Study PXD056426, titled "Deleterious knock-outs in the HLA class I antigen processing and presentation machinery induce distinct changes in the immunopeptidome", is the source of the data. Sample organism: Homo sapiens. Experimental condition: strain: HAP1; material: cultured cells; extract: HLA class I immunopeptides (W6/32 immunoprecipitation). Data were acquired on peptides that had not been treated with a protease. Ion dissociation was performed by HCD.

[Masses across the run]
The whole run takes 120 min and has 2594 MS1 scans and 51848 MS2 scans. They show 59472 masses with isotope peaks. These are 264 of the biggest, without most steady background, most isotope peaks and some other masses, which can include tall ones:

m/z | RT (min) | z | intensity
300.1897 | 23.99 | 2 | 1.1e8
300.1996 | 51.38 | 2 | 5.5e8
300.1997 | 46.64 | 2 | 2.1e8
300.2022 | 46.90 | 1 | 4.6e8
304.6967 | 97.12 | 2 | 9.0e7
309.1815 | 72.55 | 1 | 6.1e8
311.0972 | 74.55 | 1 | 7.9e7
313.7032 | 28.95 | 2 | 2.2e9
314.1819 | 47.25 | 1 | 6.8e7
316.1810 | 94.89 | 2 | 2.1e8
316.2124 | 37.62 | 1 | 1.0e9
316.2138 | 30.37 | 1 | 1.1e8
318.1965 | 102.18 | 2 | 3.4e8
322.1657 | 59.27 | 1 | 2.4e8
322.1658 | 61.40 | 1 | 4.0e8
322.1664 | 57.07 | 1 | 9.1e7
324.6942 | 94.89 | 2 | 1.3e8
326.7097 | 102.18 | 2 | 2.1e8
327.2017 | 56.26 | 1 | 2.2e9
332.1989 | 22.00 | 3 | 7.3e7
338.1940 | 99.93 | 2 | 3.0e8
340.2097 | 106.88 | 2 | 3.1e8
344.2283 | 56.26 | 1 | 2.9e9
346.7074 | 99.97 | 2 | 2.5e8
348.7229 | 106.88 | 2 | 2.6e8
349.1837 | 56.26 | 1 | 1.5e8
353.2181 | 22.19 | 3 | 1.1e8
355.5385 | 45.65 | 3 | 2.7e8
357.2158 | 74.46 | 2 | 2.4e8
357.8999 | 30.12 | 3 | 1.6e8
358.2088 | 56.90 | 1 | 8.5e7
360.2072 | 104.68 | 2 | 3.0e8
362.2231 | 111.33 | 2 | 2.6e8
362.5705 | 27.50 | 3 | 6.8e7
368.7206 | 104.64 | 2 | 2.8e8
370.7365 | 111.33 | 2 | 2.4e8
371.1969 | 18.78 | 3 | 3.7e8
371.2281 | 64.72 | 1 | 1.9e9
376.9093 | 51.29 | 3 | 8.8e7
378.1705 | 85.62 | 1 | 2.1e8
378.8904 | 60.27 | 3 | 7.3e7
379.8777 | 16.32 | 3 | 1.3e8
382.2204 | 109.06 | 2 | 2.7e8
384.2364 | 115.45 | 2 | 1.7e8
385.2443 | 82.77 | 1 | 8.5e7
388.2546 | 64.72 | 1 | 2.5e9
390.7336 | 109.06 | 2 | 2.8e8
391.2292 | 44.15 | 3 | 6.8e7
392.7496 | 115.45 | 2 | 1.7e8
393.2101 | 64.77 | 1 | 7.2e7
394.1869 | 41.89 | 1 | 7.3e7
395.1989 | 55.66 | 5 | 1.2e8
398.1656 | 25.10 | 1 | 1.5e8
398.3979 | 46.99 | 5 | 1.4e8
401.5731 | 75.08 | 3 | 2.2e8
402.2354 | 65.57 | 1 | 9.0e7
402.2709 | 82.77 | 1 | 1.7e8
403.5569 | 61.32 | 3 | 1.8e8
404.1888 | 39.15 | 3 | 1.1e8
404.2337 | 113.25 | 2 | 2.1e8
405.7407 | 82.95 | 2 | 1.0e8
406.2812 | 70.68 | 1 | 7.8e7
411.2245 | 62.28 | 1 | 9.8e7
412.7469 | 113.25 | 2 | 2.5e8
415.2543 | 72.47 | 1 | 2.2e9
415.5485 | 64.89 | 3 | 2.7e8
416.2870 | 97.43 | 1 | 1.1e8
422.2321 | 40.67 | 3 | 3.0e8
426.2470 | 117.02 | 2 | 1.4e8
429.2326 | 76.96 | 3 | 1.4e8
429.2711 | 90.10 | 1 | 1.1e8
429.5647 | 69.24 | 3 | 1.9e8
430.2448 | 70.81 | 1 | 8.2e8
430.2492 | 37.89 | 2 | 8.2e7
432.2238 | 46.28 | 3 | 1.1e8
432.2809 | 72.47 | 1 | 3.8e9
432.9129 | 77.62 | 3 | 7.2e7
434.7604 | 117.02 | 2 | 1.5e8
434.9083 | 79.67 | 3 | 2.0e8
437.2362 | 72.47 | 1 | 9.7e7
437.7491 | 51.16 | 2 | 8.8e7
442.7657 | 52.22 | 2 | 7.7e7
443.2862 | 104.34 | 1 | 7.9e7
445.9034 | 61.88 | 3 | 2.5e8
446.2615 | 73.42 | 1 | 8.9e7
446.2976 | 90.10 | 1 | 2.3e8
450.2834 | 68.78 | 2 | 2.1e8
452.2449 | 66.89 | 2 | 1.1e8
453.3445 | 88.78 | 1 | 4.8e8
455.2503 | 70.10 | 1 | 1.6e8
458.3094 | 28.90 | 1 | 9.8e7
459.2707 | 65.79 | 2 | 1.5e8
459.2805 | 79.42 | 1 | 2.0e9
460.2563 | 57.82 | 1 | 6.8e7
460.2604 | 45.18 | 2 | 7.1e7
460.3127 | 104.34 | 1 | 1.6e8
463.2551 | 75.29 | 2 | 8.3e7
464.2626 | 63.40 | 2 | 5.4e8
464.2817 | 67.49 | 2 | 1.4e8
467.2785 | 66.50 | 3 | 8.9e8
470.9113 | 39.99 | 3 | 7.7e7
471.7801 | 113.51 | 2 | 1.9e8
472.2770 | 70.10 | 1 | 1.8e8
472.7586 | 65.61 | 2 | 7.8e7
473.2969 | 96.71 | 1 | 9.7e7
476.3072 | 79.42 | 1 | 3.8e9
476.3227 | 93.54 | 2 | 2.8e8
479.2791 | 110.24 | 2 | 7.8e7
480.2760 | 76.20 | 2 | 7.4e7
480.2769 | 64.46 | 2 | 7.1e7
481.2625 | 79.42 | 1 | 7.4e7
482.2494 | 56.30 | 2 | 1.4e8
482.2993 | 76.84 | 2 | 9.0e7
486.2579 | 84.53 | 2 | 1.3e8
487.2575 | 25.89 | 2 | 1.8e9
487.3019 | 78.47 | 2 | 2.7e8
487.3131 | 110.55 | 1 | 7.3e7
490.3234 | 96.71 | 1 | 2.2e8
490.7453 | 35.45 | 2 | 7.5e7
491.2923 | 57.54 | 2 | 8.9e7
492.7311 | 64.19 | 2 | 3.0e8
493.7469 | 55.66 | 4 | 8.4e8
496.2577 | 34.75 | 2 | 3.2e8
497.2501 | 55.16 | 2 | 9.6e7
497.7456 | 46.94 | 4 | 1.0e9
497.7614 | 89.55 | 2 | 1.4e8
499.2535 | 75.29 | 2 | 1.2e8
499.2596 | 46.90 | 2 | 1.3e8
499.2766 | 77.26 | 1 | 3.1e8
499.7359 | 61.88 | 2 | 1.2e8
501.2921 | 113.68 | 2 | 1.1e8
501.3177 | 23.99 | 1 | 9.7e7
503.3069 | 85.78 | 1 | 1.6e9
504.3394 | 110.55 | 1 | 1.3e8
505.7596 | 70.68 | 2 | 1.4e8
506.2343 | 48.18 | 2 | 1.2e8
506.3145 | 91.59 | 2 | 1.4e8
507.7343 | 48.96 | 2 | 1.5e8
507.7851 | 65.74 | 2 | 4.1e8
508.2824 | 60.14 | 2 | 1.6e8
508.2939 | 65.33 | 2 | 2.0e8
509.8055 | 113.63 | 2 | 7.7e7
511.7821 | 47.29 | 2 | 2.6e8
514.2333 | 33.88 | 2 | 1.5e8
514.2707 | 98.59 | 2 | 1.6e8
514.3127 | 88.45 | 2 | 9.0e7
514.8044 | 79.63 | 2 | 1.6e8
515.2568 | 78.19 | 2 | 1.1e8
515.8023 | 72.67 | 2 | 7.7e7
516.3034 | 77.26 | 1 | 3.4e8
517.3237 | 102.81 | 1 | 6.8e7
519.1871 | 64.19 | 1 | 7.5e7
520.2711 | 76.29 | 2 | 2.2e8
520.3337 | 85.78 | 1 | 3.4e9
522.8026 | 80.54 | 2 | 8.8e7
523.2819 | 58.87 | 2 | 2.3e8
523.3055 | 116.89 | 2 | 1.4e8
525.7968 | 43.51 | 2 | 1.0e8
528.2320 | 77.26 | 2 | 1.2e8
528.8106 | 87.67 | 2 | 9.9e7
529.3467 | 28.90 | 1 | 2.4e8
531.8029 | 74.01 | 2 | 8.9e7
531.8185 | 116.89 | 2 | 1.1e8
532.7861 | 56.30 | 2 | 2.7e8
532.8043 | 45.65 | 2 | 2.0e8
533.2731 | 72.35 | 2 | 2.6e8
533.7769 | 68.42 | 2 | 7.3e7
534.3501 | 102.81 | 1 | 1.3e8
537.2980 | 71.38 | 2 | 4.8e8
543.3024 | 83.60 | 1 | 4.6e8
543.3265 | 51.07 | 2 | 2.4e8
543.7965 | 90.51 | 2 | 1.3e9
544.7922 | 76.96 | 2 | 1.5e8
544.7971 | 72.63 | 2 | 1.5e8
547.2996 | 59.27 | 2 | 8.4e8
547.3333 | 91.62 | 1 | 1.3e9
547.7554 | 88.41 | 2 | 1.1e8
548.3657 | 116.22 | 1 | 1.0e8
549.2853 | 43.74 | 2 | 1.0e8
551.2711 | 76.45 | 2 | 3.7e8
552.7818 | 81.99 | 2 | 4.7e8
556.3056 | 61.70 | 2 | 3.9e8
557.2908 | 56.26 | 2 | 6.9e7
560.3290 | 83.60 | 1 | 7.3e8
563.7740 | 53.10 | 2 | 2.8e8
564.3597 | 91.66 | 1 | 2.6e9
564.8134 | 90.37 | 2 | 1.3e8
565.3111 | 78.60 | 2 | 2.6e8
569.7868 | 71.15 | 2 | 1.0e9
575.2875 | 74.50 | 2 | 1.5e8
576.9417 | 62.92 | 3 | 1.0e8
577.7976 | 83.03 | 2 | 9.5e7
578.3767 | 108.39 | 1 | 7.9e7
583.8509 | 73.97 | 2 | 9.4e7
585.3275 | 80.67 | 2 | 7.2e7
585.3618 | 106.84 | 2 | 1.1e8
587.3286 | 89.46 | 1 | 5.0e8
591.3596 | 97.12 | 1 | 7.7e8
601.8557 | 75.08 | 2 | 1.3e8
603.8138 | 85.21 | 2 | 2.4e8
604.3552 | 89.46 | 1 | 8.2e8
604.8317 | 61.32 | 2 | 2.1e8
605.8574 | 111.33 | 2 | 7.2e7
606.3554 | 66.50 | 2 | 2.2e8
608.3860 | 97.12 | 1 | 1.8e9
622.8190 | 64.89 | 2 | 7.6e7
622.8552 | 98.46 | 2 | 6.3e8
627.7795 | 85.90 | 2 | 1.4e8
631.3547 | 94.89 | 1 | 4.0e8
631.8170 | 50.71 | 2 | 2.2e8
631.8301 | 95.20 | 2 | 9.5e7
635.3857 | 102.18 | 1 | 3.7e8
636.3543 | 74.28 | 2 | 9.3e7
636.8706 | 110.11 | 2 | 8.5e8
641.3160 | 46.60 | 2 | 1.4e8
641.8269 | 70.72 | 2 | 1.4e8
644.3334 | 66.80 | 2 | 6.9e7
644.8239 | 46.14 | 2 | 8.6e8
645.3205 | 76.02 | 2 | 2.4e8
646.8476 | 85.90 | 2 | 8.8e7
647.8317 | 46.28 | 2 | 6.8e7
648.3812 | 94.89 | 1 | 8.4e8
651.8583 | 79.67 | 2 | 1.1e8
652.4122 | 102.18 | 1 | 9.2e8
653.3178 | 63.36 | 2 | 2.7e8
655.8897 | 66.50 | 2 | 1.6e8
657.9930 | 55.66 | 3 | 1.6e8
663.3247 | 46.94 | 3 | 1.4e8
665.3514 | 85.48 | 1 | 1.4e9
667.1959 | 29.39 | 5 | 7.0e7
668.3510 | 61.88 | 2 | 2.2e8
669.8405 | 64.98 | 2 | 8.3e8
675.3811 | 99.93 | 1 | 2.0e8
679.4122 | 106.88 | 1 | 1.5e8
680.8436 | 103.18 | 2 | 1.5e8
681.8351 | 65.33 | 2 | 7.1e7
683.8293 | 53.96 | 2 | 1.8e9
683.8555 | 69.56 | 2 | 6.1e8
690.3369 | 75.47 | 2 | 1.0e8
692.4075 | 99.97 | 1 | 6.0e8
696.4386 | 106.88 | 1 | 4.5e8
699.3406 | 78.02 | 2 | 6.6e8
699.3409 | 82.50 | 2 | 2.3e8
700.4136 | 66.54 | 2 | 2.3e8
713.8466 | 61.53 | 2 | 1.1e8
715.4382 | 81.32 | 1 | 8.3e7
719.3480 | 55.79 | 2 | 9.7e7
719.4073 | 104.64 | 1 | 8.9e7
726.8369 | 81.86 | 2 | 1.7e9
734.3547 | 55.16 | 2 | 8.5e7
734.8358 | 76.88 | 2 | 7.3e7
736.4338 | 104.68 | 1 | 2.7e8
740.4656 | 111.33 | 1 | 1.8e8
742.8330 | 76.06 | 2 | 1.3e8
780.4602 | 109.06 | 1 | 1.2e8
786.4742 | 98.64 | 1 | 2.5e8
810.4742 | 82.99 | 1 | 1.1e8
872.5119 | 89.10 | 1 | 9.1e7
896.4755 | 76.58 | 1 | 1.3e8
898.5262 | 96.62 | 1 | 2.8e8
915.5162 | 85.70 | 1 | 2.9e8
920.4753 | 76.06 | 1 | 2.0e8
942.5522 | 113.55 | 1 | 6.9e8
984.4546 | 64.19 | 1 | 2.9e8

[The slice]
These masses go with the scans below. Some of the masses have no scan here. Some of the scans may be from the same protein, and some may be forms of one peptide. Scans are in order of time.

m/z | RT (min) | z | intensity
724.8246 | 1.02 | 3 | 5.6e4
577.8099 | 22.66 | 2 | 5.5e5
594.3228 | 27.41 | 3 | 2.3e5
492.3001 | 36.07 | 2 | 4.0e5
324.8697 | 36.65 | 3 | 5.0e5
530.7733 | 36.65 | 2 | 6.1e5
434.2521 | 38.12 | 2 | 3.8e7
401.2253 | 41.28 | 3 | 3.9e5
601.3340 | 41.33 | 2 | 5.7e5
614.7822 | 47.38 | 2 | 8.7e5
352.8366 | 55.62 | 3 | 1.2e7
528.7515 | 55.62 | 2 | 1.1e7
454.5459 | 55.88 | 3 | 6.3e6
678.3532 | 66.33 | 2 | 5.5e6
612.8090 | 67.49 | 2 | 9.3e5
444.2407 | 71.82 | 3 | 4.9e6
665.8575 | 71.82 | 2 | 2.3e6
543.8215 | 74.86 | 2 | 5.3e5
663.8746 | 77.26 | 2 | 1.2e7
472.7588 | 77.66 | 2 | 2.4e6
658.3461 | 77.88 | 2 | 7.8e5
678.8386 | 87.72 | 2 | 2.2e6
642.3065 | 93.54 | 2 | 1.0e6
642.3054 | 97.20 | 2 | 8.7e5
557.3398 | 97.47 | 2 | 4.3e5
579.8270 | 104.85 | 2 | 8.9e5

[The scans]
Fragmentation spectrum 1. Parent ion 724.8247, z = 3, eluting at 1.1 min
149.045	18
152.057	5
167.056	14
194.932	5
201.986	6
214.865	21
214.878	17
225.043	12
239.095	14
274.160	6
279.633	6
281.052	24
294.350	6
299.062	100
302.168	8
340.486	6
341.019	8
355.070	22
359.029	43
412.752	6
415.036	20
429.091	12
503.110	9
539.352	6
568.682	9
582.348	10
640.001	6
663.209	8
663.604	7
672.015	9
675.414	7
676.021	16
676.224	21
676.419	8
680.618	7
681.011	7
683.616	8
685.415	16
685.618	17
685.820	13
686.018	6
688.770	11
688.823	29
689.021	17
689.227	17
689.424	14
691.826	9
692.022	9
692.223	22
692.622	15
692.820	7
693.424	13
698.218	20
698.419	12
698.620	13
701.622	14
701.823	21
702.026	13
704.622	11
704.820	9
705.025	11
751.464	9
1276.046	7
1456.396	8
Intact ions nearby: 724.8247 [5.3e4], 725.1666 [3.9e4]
Possible sequences: unassigned

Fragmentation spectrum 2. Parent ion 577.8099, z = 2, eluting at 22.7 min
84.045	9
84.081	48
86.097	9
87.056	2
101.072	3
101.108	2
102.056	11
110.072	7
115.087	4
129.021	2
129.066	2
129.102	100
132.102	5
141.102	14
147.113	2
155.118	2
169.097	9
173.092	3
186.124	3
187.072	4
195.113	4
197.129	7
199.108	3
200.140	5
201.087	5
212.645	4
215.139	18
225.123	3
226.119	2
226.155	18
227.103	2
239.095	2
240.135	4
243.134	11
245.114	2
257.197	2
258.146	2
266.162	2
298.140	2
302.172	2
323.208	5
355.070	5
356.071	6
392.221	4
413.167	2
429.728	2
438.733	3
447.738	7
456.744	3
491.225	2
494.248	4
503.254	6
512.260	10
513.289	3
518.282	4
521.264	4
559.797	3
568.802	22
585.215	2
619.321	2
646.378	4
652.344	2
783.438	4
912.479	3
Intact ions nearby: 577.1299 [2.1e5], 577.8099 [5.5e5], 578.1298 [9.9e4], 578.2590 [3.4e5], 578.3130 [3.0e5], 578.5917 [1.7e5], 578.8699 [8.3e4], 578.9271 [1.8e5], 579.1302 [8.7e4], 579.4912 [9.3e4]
Possible sequences:
1. EIEHKKEEL (99%)
Peak identities:
- E-H2O immonium, 84.045
- K-NH3 immonium, 84.081
- L/I immonium, 86.097
- K immonium, 101.108
- a1, 102.056
- H immonium, 110.072
- y1, 132.102
- a2, 215.139
- b2-H2O, 225.123
- b2, 243.134
- y6^2, 392.221
- b7-H2O^2, 438.733
- b7^2, 447.738
- y7^2, 456.744
- b4-H2O, 491.225
- b8-H2O^2, 503.254
- b8^2, 512.260
- y8^2, 513.289
- y4, 518.282
- precursor-H2O^2, 568.802
- b5-H2O, 619.321
- y5, 646.378
- y6, 783.438
- y7, 912.479

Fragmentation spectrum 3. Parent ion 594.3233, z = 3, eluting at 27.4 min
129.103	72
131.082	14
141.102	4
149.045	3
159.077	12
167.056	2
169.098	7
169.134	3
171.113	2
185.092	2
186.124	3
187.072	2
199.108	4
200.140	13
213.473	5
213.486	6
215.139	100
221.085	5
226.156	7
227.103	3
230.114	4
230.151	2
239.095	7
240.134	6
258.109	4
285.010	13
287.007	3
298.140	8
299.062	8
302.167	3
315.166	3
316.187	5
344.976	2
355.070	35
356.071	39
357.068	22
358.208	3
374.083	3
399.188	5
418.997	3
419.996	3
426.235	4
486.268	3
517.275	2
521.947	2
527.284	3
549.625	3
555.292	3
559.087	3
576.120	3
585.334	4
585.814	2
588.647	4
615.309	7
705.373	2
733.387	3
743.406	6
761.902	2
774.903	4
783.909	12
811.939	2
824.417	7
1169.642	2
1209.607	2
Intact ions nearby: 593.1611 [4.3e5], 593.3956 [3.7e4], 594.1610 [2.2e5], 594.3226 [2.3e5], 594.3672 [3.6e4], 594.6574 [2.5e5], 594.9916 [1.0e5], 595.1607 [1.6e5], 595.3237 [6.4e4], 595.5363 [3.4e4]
Possible sequences:
1. SAAKQEKPAEKPAETPV (99%)
Peak identities:
- a2, 131.082
- b2, 159.077
- y2, 215.139
- b3, 230.114
- int PAE, 298.140
- y3, 316.187
- b4, 358.208
- int PAET, 399.188
- int EKPA, 426.235
- b5, 486.268
- precursor-NH3^3, 588.647
- b6, 615.309
- b14^2, 733.387
- b7, 743.406
- b15-H2O^2, 774.903
- b15^2, 783.909
- y15^2, 811.939

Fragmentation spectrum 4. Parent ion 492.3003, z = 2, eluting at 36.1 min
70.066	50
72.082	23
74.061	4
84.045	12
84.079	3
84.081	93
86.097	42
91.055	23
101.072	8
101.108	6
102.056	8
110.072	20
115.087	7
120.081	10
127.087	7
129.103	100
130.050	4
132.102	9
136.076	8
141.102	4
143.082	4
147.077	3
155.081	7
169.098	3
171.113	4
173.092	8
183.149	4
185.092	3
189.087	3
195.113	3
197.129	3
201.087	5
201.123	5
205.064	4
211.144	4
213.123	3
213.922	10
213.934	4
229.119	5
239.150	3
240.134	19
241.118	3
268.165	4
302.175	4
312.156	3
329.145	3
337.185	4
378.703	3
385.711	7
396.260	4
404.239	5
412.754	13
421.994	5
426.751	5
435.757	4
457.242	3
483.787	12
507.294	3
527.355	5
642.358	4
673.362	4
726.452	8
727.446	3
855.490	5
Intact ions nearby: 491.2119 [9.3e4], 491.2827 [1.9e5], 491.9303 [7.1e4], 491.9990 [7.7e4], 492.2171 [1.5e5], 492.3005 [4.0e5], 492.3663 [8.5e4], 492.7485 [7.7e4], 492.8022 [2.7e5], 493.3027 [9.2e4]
Possible sequences:
1. KEAQKGPLL (99%)
Peak identities:
- P immonium, 70.066
- E-H2O immonium, 84.045
- K-NH3 immonium, 84.081
- L/I immonium, 86.097
- Q immonium, 101.072
- a1, 101.108
- E immonium, 102.056
- y1, 132.102
- b2-H2O, 240.134
- b2-NH3, 241.118
- int GPL, 268.165
- b3-NH3, 312.156
- int EAQ, 329.145
- int KGPL, 396.260
- b8^2, 426.751
- b4, 457.242
- precursor-NH3^2, 483.787
- y5, 527.355
- b6, 642.358
- y7, 726.452
- y8, 855.490

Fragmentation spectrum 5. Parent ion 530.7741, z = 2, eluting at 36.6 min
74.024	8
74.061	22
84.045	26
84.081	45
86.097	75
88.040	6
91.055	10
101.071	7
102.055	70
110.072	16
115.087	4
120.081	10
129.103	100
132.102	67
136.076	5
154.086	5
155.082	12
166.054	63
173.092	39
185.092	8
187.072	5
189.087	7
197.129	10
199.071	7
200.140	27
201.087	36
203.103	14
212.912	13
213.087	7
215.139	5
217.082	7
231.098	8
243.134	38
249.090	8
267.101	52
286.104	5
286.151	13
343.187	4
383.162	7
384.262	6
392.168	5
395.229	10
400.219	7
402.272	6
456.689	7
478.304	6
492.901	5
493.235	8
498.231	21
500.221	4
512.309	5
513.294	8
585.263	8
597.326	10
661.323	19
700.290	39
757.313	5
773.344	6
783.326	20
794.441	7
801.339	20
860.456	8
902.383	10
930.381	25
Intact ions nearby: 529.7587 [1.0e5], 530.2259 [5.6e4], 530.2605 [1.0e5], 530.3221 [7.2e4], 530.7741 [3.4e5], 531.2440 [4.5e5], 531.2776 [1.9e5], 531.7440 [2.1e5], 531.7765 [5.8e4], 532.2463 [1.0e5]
Possible sequences:
1. AEAKPPTVTM[+15.9949] (90%)
Peak identities:
- T immonium, 74.061
- E-H2O immonium, 84.045
- K-NH3 immonium, 84.081
- E immonium, 102.055
- y1, 166.054
- a2, 173.092
- b2, 201.087
- y2-CH4SO, 203.103
- y2-H2O, 249.090
- y2, 267.101
- int PPTV, 395.229
- b4, 400.219
- y6-CH4SO, 597.326
- y6, 661.323
- b8, 794.441
- y8, 860.456

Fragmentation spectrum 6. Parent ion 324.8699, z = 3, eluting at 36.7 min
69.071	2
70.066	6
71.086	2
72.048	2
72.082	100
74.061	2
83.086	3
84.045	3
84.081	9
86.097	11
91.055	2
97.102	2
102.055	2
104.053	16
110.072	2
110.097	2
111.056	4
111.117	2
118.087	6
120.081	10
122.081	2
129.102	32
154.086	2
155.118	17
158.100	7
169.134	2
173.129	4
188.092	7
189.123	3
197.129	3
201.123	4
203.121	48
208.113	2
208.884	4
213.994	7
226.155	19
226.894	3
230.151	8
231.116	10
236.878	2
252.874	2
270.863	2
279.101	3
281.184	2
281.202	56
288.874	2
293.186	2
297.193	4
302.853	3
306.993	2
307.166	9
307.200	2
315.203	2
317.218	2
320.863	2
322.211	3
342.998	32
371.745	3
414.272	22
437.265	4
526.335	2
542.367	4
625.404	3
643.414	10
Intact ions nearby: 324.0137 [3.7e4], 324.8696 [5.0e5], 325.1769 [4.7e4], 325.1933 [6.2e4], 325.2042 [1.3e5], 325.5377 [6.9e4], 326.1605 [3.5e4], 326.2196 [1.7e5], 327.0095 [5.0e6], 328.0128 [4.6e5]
Possible sequences:
1. VMVTKPKAV (99%)
Peak identities:
- P immonium, 70.066
- V immonium, 72.082
- T immonium, 74.061
- K-NH3 immonium, 84.081
- M immonium, 104.053
- y1, 118.087
- int VT-CO, 173.129
- y2, 189.123
- int VT, 201.123
- a2, 203.121
- int KP, 226.155
- int TK, 230.151
- b2, 231.116
- int PKA, 297.193
- y3, 317.218
- y6^2, 322.211
- y7^2, 371.745
- y4, 414.272
- y8^2, 437.265
- y5, 542.367
- y6-H2O, 625.404
- y6, 643.414

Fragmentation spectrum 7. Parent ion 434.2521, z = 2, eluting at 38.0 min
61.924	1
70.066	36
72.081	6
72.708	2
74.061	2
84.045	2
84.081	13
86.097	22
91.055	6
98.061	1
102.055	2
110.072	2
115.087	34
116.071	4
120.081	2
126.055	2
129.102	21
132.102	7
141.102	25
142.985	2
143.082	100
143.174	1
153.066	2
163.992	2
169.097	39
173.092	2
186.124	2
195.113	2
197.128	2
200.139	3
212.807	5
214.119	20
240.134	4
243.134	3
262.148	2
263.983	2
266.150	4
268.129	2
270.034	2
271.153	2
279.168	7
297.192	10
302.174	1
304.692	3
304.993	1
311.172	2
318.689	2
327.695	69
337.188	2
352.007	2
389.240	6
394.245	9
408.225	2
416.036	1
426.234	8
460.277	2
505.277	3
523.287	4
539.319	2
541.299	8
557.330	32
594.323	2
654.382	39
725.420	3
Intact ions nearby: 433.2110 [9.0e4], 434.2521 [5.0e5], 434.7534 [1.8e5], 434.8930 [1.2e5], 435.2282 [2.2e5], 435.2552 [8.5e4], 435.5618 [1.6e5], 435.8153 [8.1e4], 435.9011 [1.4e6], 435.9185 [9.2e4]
Possible sequences:
1. AAAPPAKEI (99%)
Peak identities:
- P immonium, 70.066
- E-H2O immonium, 84.045
- K-NH3 immonium, 84.081
- L/I immonium, 86.097
- E immonium, 102.055
- a2, 115.087
- y1, 132.102
- int AP-CO, 141.102
- b2, 143.082
- int AP, 169.097
- a3, 186.124
- int PP, 195.113
- int AK, 200.139
- b3, 214.119
- int AAP, 240.134
- y2-H2O, 243.134
- int APP, 266.150
- y5^2, 279.168
- int PAK, 297.192
- b4, 311.172
- y6-H2O^2, 318.689
- y6^2, 327.695
- int AAPP, 337.188
- y3, 389.240
- int PPAK, 394.245
- b5, 408.225
- int PAKE, 426.234
- y4, 460.277
- int PPAKE, 523.287
- y5-H2O, 539.319
- y5, 557.330
- y6, 654.382
- y7, 725.420

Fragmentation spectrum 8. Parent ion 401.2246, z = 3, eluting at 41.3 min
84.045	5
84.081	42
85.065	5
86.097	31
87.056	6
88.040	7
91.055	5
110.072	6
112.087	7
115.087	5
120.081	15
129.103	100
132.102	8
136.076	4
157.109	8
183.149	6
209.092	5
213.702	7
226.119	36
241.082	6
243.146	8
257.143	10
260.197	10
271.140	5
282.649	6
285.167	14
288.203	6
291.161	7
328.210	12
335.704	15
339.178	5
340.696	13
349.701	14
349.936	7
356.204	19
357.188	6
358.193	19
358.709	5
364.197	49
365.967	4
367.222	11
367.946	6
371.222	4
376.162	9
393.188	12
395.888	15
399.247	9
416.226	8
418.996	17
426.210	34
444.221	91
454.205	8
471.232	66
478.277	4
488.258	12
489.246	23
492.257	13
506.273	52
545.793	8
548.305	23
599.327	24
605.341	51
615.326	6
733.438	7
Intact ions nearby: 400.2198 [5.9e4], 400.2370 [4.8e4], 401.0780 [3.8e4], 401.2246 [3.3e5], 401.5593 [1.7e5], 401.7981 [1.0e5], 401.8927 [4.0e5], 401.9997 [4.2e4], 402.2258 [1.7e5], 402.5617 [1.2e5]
Possible sequences:
1. REASPLSSNKL (99%)
Peak identities:
- E-H2O immonium, 84.045
- K-NH3 immonium, 84.081
- L/I immonium, 86.097
- N immonium, 87.056
- R-NH3 immonium, 112.087
- y1, 132.102
- y2, 260.197
- b5^2, 271.140
- b3-H2O, 339.178
- b3, 357.188
- a4, 416.226
- b4-H2O, 426.210
- b4, 444.221
- y5, 548.305

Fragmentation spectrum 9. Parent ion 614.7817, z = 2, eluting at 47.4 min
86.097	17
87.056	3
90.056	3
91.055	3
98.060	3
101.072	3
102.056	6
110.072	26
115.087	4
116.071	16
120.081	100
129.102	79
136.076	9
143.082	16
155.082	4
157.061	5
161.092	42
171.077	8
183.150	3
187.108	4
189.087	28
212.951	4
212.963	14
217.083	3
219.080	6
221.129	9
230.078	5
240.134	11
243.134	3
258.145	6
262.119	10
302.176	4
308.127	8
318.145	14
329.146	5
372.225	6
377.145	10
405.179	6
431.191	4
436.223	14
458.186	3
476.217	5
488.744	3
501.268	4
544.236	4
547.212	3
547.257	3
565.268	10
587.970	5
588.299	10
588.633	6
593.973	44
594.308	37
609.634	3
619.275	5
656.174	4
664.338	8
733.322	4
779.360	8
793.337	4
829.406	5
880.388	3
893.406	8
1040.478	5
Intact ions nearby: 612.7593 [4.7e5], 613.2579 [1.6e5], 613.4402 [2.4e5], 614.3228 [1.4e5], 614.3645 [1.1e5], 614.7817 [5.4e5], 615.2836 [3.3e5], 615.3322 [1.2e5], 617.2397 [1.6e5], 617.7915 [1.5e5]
Possible sequences:
1. STFNDVEKM[+15.9949]AA (99%)
Peak identities:
- N immonium, 87.056
- y1, 90.056
- E immonium, 102.056
- F immonium, 120.081
- y2-H2O, 143.082
- y2, 161.092
- b2-H2O, 171.077
- b2, 189.087
- y3, 308.127
- b3-H2O, 318.145
- int NDV, 329.146
- y4-CH4SO, 372.225
- int FND, 377.145
- int EKM[+15.9949], 405.179
- y4, 436.223
- int NDVE, 458.186
- int FNDV, 476.217
- y5-CH4SO, 501.268
- b5-H2O, 547.212
- y5-H2O, 547.257
- y5, 565.268
- y6, 664.338
- y7, 779.360
- b7, 793.337
- y8-CH4SO, 829.406
- y8, 893.406
- y9, 1040.478

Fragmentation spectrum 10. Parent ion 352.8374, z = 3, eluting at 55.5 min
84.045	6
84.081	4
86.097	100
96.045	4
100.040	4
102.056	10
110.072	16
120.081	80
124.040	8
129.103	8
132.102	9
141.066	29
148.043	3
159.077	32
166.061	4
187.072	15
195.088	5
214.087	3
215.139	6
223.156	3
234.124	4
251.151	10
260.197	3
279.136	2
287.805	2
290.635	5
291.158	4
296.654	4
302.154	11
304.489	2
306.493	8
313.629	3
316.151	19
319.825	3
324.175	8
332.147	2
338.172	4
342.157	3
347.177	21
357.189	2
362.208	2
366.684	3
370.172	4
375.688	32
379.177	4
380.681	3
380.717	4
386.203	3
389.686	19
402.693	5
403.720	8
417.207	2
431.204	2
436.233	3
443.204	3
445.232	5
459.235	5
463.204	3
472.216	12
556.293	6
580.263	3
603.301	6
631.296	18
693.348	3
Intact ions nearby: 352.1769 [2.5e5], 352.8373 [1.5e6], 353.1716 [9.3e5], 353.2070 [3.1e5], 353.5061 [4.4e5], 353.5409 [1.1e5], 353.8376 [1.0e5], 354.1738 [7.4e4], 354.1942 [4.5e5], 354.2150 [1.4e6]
Possible sequences:
1. GELHGHFM[+15.9949]L (99%)
Peak identities:
- E-H2O immonium, 84.045
- L/I immonium, 86.097
- E immonium, 102.056
- H immonium, 110.072
- F immonium, 120.081
- y1, 132.102
- a2, 159.077
- b2, 187.072
- int HG, 195.088
- y2-CH4SO, 215.139
- int LH-CO, 223.156
- int LH, 251.151
- y2, 279.136
- b6^2, 316.151
- int HGH, 332.147
- int GHF, 342.157
- y6-CH4SO^2, 347.177
- y3-CH4SO, 362.208
- y6^2, 379.177
- b7-H2O^2, 380.681
- b7^2, 389.686
- int LHGH, 445.232
- b8^2, 463.204
- a6, 603.301
- b6, 631.296
- y6-CH4SO, 693.348

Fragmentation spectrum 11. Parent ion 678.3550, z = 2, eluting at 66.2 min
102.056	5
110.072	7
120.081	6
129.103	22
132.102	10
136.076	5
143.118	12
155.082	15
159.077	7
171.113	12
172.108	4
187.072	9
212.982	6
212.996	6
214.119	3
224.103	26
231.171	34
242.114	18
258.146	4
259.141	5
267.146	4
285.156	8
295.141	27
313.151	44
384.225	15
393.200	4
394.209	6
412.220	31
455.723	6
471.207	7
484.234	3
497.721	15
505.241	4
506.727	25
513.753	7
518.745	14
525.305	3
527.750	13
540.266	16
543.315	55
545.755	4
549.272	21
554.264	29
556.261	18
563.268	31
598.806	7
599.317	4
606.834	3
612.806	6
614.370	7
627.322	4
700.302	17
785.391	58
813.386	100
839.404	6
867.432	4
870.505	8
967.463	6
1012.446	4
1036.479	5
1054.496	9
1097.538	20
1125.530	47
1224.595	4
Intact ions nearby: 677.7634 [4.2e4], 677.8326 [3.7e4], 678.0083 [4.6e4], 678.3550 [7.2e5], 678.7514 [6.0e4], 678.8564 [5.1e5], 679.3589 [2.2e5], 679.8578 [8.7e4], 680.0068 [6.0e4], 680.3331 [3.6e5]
Possible sequences:
1. GEEGRGNIPGSAVL (99%)
Peak identities:
- E immonium, 102.056
- y1, 132.102
- int AV-CO, 143.118
- int PG, 155.082
- a2, 159.077
- int AV, 171.113
- b2, 187.072
- int PGS-H2O, 224.103
- y2, 231.171
- int PGS, 242.114
- int SAV, 258.146
- int GNI, 285.156
- int PGSA, 313.151
- int PGSAV, 412.220
- b9^2, 455.723
- b10^2, 484.234
- b11-H2O^2, 518.745
- y6-H2O, 525.305
- b11^2, 527.750
- y6, 543.315
- b12-H2O^2, 554.264
- b12^2, 563.268
- b13^2, 612.806
- b7, 700.302
- a8, 785.391
- b8, 813.386
- b10, 967.463
- b11-H2O, 1036.479
- b11, 1054.496
- a12, 1097.538
- b12, 1125.530
- b13, 1224.595

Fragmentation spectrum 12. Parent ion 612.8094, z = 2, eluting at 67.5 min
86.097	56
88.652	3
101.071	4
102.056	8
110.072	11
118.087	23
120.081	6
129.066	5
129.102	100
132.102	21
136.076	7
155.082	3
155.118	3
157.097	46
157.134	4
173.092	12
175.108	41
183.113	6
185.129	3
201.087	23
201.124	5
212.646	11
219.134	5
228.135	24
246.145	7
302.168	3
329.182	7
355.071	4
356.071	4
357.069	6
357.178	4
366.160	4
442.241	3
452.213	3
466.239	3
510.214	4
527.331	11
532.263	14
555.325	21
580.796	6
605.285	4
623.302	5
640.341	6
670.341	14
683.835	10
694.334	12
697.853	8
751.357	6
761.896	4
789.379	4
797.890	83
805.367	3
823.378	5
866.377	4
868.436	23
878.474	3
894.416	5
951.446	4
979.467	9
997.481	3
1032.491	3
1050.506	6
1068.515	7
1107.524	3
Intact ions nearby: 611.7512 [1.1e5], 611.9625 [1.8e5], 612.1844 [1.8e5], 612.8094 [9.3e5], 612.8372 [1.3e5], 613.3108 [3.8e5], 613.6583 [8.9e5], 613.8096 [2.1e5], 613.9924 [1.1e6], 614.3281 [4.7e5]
Possible sequences:
1. GVAEPMHGSLAGV (99%)
Peak identities:
- L/I immonium, 86.097
- int AG-CO, 101.071
- E immonium, 102.056
- H immonium, 110.072
- y1, 118.087
- int AG, 129.066
- a2, 129.102
- b2, 157.097
- int LA-CO, 157.134
- int AE-CO, 173.092
- y2, 175.108
- int SL-H2O, 183.113
- int LA, 185.129
- int AE, 201.087
- int SL, 201.124
- b3, 228.135
- y3, 246.145
- a4, 329.182
- b4, 357.178
- int PMH, 366.160
- int PMHGS, 510.214
- int PMHGSL, 623.302
- y7, 640.341
- b9, 866.377
- y9, 868.436
- b10, 979.467
- y10, 997.481
- b11-H2O, 1032.491
- b11, 1050.506
- y11, 1068.515
- b12, 1107.524
Likely also present: REVGIPPEQSL (2+, m/z 612.83): y1 132.102, y2 219.134, b4 442.241, b5 555.325, y6 670.341, b8 878.474

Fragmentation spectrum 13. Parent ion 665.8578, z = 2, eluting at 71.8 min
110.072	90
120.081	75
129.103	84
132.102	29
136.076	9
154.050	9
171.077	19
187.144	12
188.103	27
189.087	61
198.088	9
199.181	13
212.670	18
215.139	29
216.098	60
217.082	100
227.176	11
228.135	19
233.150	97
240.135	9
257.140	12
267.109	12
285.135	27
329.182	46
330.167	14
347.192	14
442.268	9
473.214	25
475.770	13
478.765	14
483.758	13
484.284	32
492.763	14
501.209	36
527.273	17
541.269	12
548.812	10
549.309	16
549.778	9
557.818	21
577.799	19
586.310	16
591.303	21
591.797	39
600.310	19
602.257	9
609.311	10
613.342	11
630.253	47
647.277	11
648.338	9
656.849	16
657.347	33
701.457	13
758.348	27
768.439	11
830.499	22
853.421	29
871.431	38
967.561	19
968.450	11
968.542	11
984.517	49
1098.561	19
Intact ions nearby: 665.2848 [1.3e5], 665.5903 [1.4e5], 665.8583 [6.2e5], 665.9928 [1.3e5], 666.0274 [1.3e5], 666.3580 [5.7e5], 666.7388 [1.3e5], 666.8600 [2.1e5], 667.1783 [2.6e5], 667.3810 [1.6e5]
Possible sequences:
1. SEFHEKLLNTL (99%)
Peak identities:
- H immonium, 110.072
- F immonium, 120.081
- y1, 132.102
- int NT-CO, 188.103
- a2, 189.087
- int NT-H2O, 198.088
- int LL-CO, 199.181
- y2-H2O, 215.139
- int NT, 216.098
- b2, 217.082
- int LL, 227.176
- int LN, 228.135
- y2, 233.150
- int FH-CO, 257.140
- int HE, 267.109
- int FH, 285.135
- y3-H2O, 329.182
- y3-NH3, 330.167
- y3, 347.192
- y4-H2O, 442.268
- a4, 473.214
- y8-NH3^2, 475.770
- b8-H2O^2, 483.758
- y8^2, 484.284
- b8^2, 492.763
- b4, 501.209
- b9-NH3^2, 541.269
- y9-H2O^2, 548.812
- y9-NH3^2, 549.309
- b9^2, 549.778
- y9^2, 557.818
- b10-H2O^2, 591.303
- b10-NH3^2, 591.797
- b10^2, 600.310
- a5, 602.257
- b5, 630.253
- precursor-H2O^2, 656.849
- precursor-NH3^2, 657.347
- y6, 701.457
- b6, 758.348
- y7, 830.499
- b7-H2O, 853.421
- b7, 871.431
- y8, 967.561
- b8, 984.517
- b9, 1098.561

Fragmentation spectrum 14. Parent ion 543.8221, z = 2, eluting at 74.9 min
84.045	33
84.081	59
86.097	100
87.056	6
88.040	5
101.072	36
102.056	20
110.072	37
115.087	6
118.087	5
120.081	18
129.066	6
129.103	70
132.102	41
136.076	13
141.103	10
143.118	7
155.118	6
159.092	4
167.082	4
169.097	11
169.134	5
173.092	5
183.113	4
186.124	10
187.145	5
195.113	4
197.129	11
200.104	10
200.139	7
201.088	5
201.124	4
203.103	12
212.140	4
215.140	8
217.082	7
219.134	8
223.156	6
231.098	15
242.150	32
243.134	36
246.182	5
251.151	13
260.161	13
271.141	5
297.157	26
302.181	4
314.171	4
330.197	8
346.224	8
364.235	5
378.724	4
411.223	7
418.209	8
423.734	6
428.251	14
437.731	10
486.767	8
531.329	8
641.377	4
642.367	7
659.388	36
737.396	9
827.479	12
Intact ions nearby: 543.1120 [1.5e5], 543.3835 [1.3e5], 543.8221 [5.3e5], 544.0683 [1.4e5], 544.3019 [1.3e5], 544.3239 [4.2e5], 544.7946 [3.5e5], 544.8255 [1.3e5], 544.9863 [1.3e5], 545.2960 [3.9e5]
Possible sequences:
1. KLFAAQPAQL (99%)
Peak identities:
- Q-NH3 immonium, 84.045
- K-NH3 immonium, 84.081
- L/I immonium, 86.097
- Q immonium, 101.072
- F immonium, 120.081
- y1, 132.102
- y2-H2O, 242.150
- y2-NH3, 243.134
- y2, 260.161
- int AAQ, 271.141
- int AQP, 297.157
- y3-NH3, 314.171
- b6^2, 330.197
- b7^2, 378.724
- y4-NH3, 411.223
- int FAAQ, 418.209
- y4, 428.251
- b5, 531.329
- b6-H2O, 641.377
- b6-NH3, 642.367
- b6, 659.388
- b8, 827.479

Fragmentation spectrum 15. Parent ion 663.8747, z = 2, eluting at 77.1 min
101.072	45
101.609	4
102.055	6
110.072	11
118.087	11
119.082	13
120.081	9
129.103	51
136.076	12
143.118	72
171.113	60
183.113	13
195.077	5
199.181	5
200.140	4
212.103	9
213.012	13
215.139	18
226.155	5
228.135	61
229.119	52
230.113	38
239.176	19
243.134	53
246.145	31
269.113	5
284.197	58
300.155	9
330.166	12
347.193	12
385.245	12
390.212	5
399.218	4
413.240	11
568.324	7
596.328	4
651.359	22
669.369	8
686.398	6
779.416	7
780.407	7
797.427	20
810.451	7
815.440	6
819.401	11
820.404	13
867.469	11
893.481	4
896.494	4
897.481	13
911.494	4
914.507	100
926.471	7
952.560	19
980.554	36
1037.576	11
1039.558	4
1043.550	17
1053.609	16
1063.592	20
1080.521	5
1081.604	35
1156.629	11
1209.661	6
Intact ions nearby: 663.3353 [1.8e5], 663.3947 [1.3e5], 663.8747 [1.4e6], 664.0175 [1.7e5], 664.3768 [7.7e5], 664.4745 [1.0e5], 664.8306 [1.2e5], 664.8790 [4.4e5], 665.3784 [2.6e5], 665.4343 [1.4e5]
Possible sequences:
1. GLLEPRSGGLTQV (99%)
Peak identities:
- Q immonium, 101.072
- E immonium, 102.055
- y1, 118.087
- a2, 143.118
- b2, 171.113
- int TQ-H2O, 212.103
- int LT, 215.139
- y2-H2O, 228.135
- y2-NH3, 229.119
- int TQ, 230.113
- int LE, 243.134
- y2, 246.145
- b3, 284.197
- y3-NH3, 330.166
- y3, 347.193
- a4, 385.245
- b4, 413.240
- int PRSGGL, 568.324
- b12-H2O^2, 596.328
- b8, 810.451
- b9, 867.469
- y9-H2O, 896.494
- y9-NH3, 897.481
- y9, 914.507
- a10, 952.560
- b10, 980.554
- y10, 1043.550
- a11, 1053.609
- b11-H2O, 1063.592
- b11, 1081.604
- y11, 1156.629
- b12, 1209.661

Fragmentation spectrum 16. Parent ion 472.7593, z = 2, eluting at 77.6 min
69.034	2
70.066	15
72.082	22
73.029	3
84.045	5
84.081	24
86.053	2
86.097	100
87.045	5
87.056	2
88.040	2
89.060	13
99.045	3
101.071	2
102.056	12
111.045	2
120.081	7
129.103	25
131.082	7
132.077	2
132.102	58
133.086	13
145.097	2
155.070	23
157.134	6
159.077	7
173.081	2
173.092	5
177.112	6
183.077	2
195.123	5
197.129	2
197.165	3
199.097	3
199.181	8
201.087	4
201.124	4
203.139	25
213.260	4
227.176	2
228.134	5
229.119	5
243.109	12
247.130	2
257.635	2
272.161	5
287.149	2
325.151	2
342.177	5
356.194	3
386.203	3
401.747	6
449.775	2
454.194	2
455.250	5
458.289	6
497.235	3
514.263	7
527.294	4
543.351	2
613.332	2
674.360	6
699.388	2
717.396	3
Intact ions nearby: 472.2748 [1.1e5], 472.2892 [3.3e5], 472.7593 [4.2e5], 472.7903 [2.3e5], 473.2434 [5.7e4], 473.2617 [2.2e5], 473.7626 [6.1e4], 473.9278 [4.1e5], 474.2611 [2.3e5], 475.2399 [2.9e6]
Possible sequences:
1. SAINQVEAL (99%)
Peak identities:
- V immonium, 72.082
- E-H2O immonium, 84.045
- L/I immonium, 86.097
- N immonium, 87.056
- Q immonium, 101.071
- E immonium, 102.056
- a2, 131.082
- y1, 132.102
- b2, 159.077
- int EA-CO, 173.092
- int EA-H2O, 183.077
- int EA, 201.087
- int VE-CO, 201.124
- y2, 203.139
- int IN, 228.134
- int VE, 229.119
- int NQ, 243.109
- b3, 272.161
- int NQV, 342.177
- int INQ, 356.194
- b4, 386.203
- b5-NH3, 497.235
- b5, 514.263
- b6, 613.332

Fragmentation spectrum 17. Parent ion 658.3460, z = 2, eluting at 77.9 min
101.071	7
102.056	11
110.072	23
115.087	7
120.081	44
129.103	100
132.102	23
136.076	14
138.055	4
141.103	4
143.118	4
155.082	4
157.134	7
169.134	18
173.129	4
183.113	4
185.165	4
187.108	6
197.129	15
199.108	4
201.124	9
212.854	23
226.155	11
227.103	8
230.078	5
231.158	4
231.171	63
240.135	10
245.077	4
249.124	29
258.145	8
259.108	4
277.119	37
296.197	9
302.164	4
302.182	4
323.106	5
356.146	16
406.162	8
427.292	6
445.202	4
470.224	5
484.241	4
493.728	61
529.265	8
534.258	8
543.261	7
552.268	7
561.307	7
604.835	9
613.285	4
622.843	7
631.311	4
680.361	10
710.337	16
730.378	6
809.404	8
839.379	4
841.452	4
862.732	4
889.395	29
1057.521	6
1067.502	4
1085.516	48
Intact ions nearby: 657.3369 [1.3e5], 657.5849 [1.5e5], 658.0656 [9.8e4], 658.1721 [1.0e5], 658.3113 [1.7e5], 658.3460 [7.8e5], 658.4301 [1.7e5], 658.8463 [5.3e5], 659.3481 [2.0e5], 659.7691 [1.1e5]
Possible sequences:
1. FEEKPEEPVVL (99%)
Peak identities:
- E immonium, 102.056
- F immonium, 120.081
- y1, 132.102
- int PV-CO, 169.134
- int PV, 197.129
- int PE-CO, 199.108
- int KP, 226.155
- int PE, 227.103
- y2, 231.171
- int EK-H2O, 240.135
- a2, 249.124
- int EK, 258.145
- b2-H2O, 259.108
- b2, 277.119
- int PVV, 296.197
- int PEE, 356.146
- b3, 406.162
- y4, 427.292
- b7^2, 445.202
- int EEKP, 484.241
- b8^2, 493.728
- b4, 534.258
- b9^2, 543.261
- int PEEPV, 552.268
- b5, 631.311
- b7, 889.395
- a9, 1057.521
- b9-H2O, 1067.502
- b9, 1085.516

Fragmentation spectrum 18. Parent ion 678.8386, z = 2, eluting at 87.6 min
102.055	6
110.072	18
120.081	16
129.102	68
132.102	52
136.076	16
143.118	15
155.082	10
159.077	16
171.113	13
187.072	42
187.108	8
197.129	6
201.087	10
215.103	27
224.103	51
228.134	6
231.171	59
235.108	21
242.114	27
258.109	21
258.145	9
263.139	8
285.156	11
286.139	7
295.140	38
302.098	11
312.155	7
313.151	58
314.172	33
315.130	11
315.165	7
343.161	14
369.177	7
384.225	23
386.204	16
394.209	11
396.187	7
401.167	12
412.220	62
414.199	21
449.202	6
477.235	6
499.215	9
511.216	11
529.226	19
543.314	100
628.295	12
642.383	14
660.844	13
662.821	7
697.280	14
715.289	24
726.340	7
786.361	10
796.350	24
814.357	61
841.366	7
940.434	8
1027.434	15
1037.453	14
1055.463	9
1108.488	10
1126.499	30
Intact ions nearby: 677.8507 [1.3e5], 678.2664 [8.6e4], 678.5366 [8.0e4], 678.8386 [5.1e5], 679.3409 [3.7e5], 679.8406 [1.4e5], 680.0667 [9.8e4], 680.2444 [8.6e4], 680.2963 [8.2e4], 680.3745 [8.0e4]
Possible sequences:
1. GEAGVDGEVPGSAVL (99%)
Peak identities:
- E immonium, 102.055
- y1, 132.102
- int AV-CO, 143.118
- int PG, 155.082
- a2, 159.077
- int AV, 171.113
- b2, 187.072
- int VD-CO, 187.108
- int VP, 197.129
- int EA, 201.087
- int VD, 215.103
- int PGS-H2O, 224.103
- int AGV, 228.134
- y2, 231.171
- int PGS, 242.114
- b3, 258.109
- int SAV, 258.145
- int GEV, 286.139
- int DGE, 302.098
- int PGSA, 313.151
- b4, 315.130
- int GSAV, 315.165
- int AGVD, 343.161
- a5, 386.204
- b5-H2O, 396.187
- int VDGE, 401.167
- int PGSAV, 412.220
- b5, 414.199
- b6-H2O, 511.216
- b6, 529.226
- y6, 543.314
- y7, 642.383
- b8-H2O, 697.280
- b8, 715.289
- a9, 786.361
- b9-H2O, 796.350
- b9, 814.357
- b12-H2O, 1037.453
- b12, 1055.463
- b13-H2O, 1108.488
- b13, 1126.499

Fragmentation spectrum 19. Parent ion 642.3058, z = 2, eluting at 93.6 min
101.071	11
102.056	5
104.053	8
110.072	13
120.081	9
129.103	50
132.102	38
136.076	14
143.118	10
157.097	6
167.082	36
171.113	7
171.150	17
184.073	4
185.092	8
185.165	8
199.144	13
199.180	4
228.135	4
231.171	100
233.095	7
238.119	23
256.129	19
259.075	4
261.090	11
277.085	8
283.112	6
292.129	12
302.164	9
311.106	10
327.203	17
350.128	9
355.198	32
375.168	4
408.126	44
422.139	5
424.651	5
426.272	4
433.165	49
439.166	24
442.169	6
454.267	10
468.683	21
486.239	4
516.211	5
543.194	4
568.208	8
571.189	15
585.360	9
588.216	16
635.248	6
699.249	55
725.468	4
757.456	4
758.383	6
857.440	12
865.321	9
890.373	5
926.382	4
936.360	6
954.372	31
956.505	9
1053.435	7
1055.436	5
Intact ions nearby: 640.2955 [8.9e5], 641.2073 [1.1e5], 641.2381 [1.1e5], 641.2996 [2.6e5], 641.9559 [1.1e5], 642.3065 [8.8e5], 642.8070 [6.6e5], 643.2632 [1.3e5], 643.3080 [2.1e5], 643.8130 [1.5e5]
Possible sequences:
1. M[+15.9949]EMYQPSAVVL (75%)
2. MEM[+15.9949]YQPSAVVL (25%)
Positional isomers that this scan does not fully resolve.
Peak identities for the leading candidate:
- Q immonium, 101.071
- E immonium, 102.056
- M immonium, 104.053
- y1, 132.102
- Y immonium, 136.076
- y2, 231.171
- int PSA-H2O, 238.119
- int PSA, 256.129
- b2-H2O, 259.075
- b2, 277.085
- int PSAV, 355.198
- b3, 408.126
- int PSAVV, 454.267
- a4, 543.194
- b4, 571.189
- y6, 585.360
- b5-CH4SO, 635.248
- b5, 699.249
- b7-H2O, 865.321
- b8-CH4SO, 890.373
- a8, 926.382
- b8-H2O, 936.360
- b8, 954.372
- b9, 1053.435

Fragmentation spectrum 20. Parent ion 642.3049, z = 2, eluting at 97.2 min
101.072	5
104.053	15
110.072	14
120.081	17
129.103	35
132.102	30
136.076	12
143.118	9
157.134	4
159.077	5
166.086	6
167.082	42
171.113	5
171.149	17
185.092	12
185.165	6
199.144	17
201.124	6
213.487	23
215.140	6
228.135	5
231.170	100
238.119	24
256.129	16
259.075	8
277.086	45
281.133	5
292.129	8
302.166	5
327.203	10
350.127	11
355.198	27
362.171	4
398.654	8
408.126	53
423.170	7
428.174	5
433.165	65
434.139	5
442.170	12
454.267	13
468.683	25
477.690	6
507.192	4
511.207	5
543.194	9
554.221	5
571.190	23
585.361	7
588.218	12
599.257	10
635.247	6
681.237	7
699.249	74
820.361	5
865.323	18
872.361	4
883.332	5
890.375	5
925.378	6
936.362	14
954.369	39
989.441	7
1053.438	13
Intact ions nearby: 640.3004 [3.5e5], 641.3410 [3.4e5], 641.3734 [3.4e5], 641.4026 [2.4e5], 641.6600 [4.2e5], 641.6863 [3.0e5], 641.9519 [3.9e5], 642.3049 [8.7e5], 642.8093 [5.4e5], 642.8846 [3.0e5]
Possible sequences:
1. M[+15.9949]EMYQPSAVVL (99%)
Peak identities:
- Q immonium, 101.072
- M immonium, 104.053
- y1, 132.102
- Y immonium, 136.076
- int AV-CO, 143.118
- int SA, 159.077
- int PS-H2O, 167.082
- int AV, 171.113
- int VV-CO, 171.149
- int PS, 185.092
- int VV, 199.144
- y2, 231.170
- int PSA-H2O, 238.119
- int PSA, 256.129
- b2-H2O, 259.075
- b2, 277.086
- int YQ, 292.129
- int PSAV, 355.198
- b3, 408.126
- int MYQ, 423.170
- int PSAVV, 454.267
- b4-CH4SO, 507.192
- a4, 543.194
- b4, 571.190
- y6, 585.361
- b5-CH4SO, 635.247
- b5-H2O, 681.237
- b5, 699.249
- b7-H2O, 865.323
- b7, 883.332
- b8-CH4SO, 890.375
- b8-H2O, 936.362
- b8, 954.369
- b9-CH4SO, 989.441
- b9, 1053.438

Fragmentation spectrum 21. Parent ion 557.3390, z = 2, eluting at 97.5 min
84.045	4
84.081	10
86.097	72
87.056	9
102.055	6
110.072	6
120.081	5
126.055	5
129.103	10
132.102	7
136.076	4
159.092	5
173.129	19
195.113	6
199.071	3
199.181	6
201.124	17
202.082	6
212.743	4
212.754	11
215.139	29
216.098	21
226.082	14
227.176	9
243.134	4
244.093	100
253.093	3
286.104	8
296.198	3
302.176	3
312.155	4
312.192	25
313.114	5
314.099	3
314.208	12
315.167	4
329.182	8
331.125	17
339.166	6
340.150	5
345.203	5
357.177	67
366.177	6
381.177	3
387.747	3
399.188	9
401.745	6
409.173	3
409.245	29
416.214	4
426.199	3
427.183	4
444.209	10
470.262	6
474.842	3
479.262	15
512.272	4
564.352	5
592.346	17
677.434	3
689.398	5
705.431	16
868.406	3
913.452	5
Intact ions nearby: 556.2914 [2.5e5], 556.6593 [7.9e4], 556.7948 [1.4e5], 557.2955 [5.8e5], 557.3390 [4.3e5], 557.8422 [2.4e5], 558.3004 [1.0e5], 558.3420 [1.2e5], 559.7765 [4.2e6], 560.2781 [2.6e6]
Possible sequences:
1. ILHDLIPPPV (99%)
Peak identities:
- L/I immonium, 86.097
- H immonium, 110.072
- a2, 199.181
- y2, 215.139
- b2, 227.176
- y3, 312.192
- int LHD, 366.177
- b7^2, 401.745
- y4, 409.245
- b4, 479.262
- a5, 564.352
- b5, 592.346
- a6, 677.434
- b6, 705.431

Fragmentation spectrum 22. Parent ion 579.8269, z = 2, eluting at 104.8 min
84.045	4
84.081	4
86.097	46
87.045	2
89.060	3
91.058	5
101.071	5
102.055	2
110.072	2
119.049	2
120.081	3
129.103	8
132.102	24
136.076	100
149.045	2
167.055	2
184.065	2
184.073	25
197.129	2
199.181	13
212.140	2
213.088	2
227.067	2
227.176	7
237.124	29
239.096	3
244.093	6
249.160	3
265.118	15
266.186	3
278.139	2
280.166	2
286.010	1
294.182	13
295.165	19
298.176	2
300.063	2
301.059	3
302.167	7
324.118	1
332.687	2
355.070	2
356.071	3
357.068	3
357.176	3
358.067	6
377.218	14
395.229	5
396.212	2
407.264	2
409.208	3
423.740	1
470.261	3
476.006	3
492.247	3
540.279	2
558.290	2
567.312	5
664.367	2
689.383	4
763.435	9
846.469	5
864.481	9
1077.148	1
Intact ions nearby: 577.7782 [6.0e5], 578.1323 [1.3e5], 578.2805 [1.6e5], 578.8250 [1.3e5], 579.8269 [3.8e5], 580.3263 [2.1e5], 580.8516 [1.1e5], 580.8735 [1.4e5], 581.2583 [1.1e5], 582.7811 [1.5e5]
Possible sequences:
1. LLQDPPVTYI (99%)
Peak identities:
- Q-NH3 immonium, 84.045
- L/I immonium, 86.097
- Q immonium, 101.071
- y1, 132.102
- Y immonium, 136.076
- int PV, 197.129
- a2, 199.181
- int DP, 213.088
- b2, 227.176
- int TY-CO, 237.124
- int QD, 244.093
- int TY, 265.118
- int PVT-H2O, 280.166
- int PPV, 294.182
- y2, 295.165
- int PVT, 298.176
- int LQD, 357.176
- int PPVT, 395.229
- y3, 396.212
- int DPPV, 409.208
- b4, 470.261
- int PPVTY, 558.290
- b5, 567.312
- b6, 664.367
- y6, 689.383
- b7, 763.435
- b8-H2O, 846.469
- b8, 864.481

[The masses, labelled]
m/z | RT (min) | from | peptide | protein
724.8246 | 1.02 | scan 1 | not assigned | -
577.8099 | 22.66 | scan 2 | EIEHKKEEL | COG1
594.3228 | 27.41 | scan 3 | SAAKQEKPAEKPAETPV | RAD23B
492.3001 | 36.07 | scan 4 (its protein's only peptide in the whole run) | KEAQKGPLL | ILKAP (rests on one peptide)
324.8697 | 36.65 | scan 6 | VMVTKPKAV | RAD23B
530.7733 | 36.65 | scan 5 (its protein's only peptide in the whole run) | AEAKPPTVTM[+15.9949] | PIGG (rests on one peptide)
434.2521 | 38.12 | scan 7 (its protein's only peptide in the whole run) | AAAPPAKEI | PLK1 (rests on one peptide)
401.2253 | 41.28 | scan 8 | REASPLSSNKL | ZNF711
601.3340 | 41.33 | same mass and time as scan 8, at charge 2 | REASPLSSNKL | ZNF711
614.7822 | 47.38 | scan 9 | STFNDVEKM[+15.9949]AA | ADNP
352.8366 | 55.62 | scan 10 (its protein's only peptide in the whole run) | GELHGHFM[+15.9949]L | ZNF428 (rests on one peptide)
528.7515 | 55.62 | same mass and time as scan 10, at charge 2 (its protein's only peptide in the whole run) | GELHGHFM[+15.9949]L | ZNF428 (rests on one peptide)
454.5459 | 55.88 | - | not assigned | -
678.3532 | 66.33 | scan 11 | GEEGRGNIPGSAVL | FKBP9
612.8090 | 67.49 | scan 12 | GVAEPMHGSLAGV | ADNP
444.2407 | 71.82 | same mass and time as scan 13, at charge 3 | SEFHEKLLNTL | BIRC6
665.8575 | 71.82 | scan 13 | SEFHEKLLNTL | BIRC6
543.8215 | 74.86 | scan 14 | KLFAAQPAQL | PLEKHH1
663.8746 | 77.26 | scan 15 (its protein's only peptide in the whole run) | GLLEPRSGGLTQV | CHRD (rests on one peptide)
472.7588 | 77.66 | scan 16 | SAINQVEAL | BIRC6
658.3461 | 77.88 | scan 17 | FEEKPEEPVVL | ADNP
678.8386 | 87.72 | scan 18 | GEAGVDGEVPGSAVL | FKBP9 (or a close relative)
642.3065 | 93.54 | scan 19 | M[+15.9949]EMYQPSAVVL (site uncertain) | HDAC2
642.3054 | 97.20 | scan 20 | M[+15.9949]EMYQPSAVVL | HDAC2
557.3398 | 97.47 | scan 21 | ILHDLIPPPV | BIRC6
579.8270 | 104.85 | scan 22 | LLQDPPVTYI | BIRC6

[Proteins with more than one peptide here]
- Scans 3 and 6: 2 peptides of UV excision repair protein RAD23 homolog B (RAD23B, P54727). These scans cover residues 72-80 and 141-157 of its 409 residues.
- Scans 9, 12 and 17: 3 peptides of Activity-dependent neuroprotector homeobox protein (ADNP, Q9H2P0). These scans cover residues 519-529, 742-752 and 1083-1095 of its 1102 residues.
- Scans 11 and 18: 2 peptides of Peptidyl-prolyl cis-trans isomerase FKBP9 (FKBP9, O95302). These scans cover residues 342-355 and 453-467 of its 570 residues. 1 of the peptides could also come from a close relative.
- Scans 13, 16, 21 and 22: 4 peptides of Dual E2 ubiquitin-conjugating enzyme/E3 ubiquitin-protein ligase BIRC6 (BIRC6, Q9NR09). These scans cover residues 679-688, 758-766, 1325-1335 and 1843-1852 of its 4857 residues.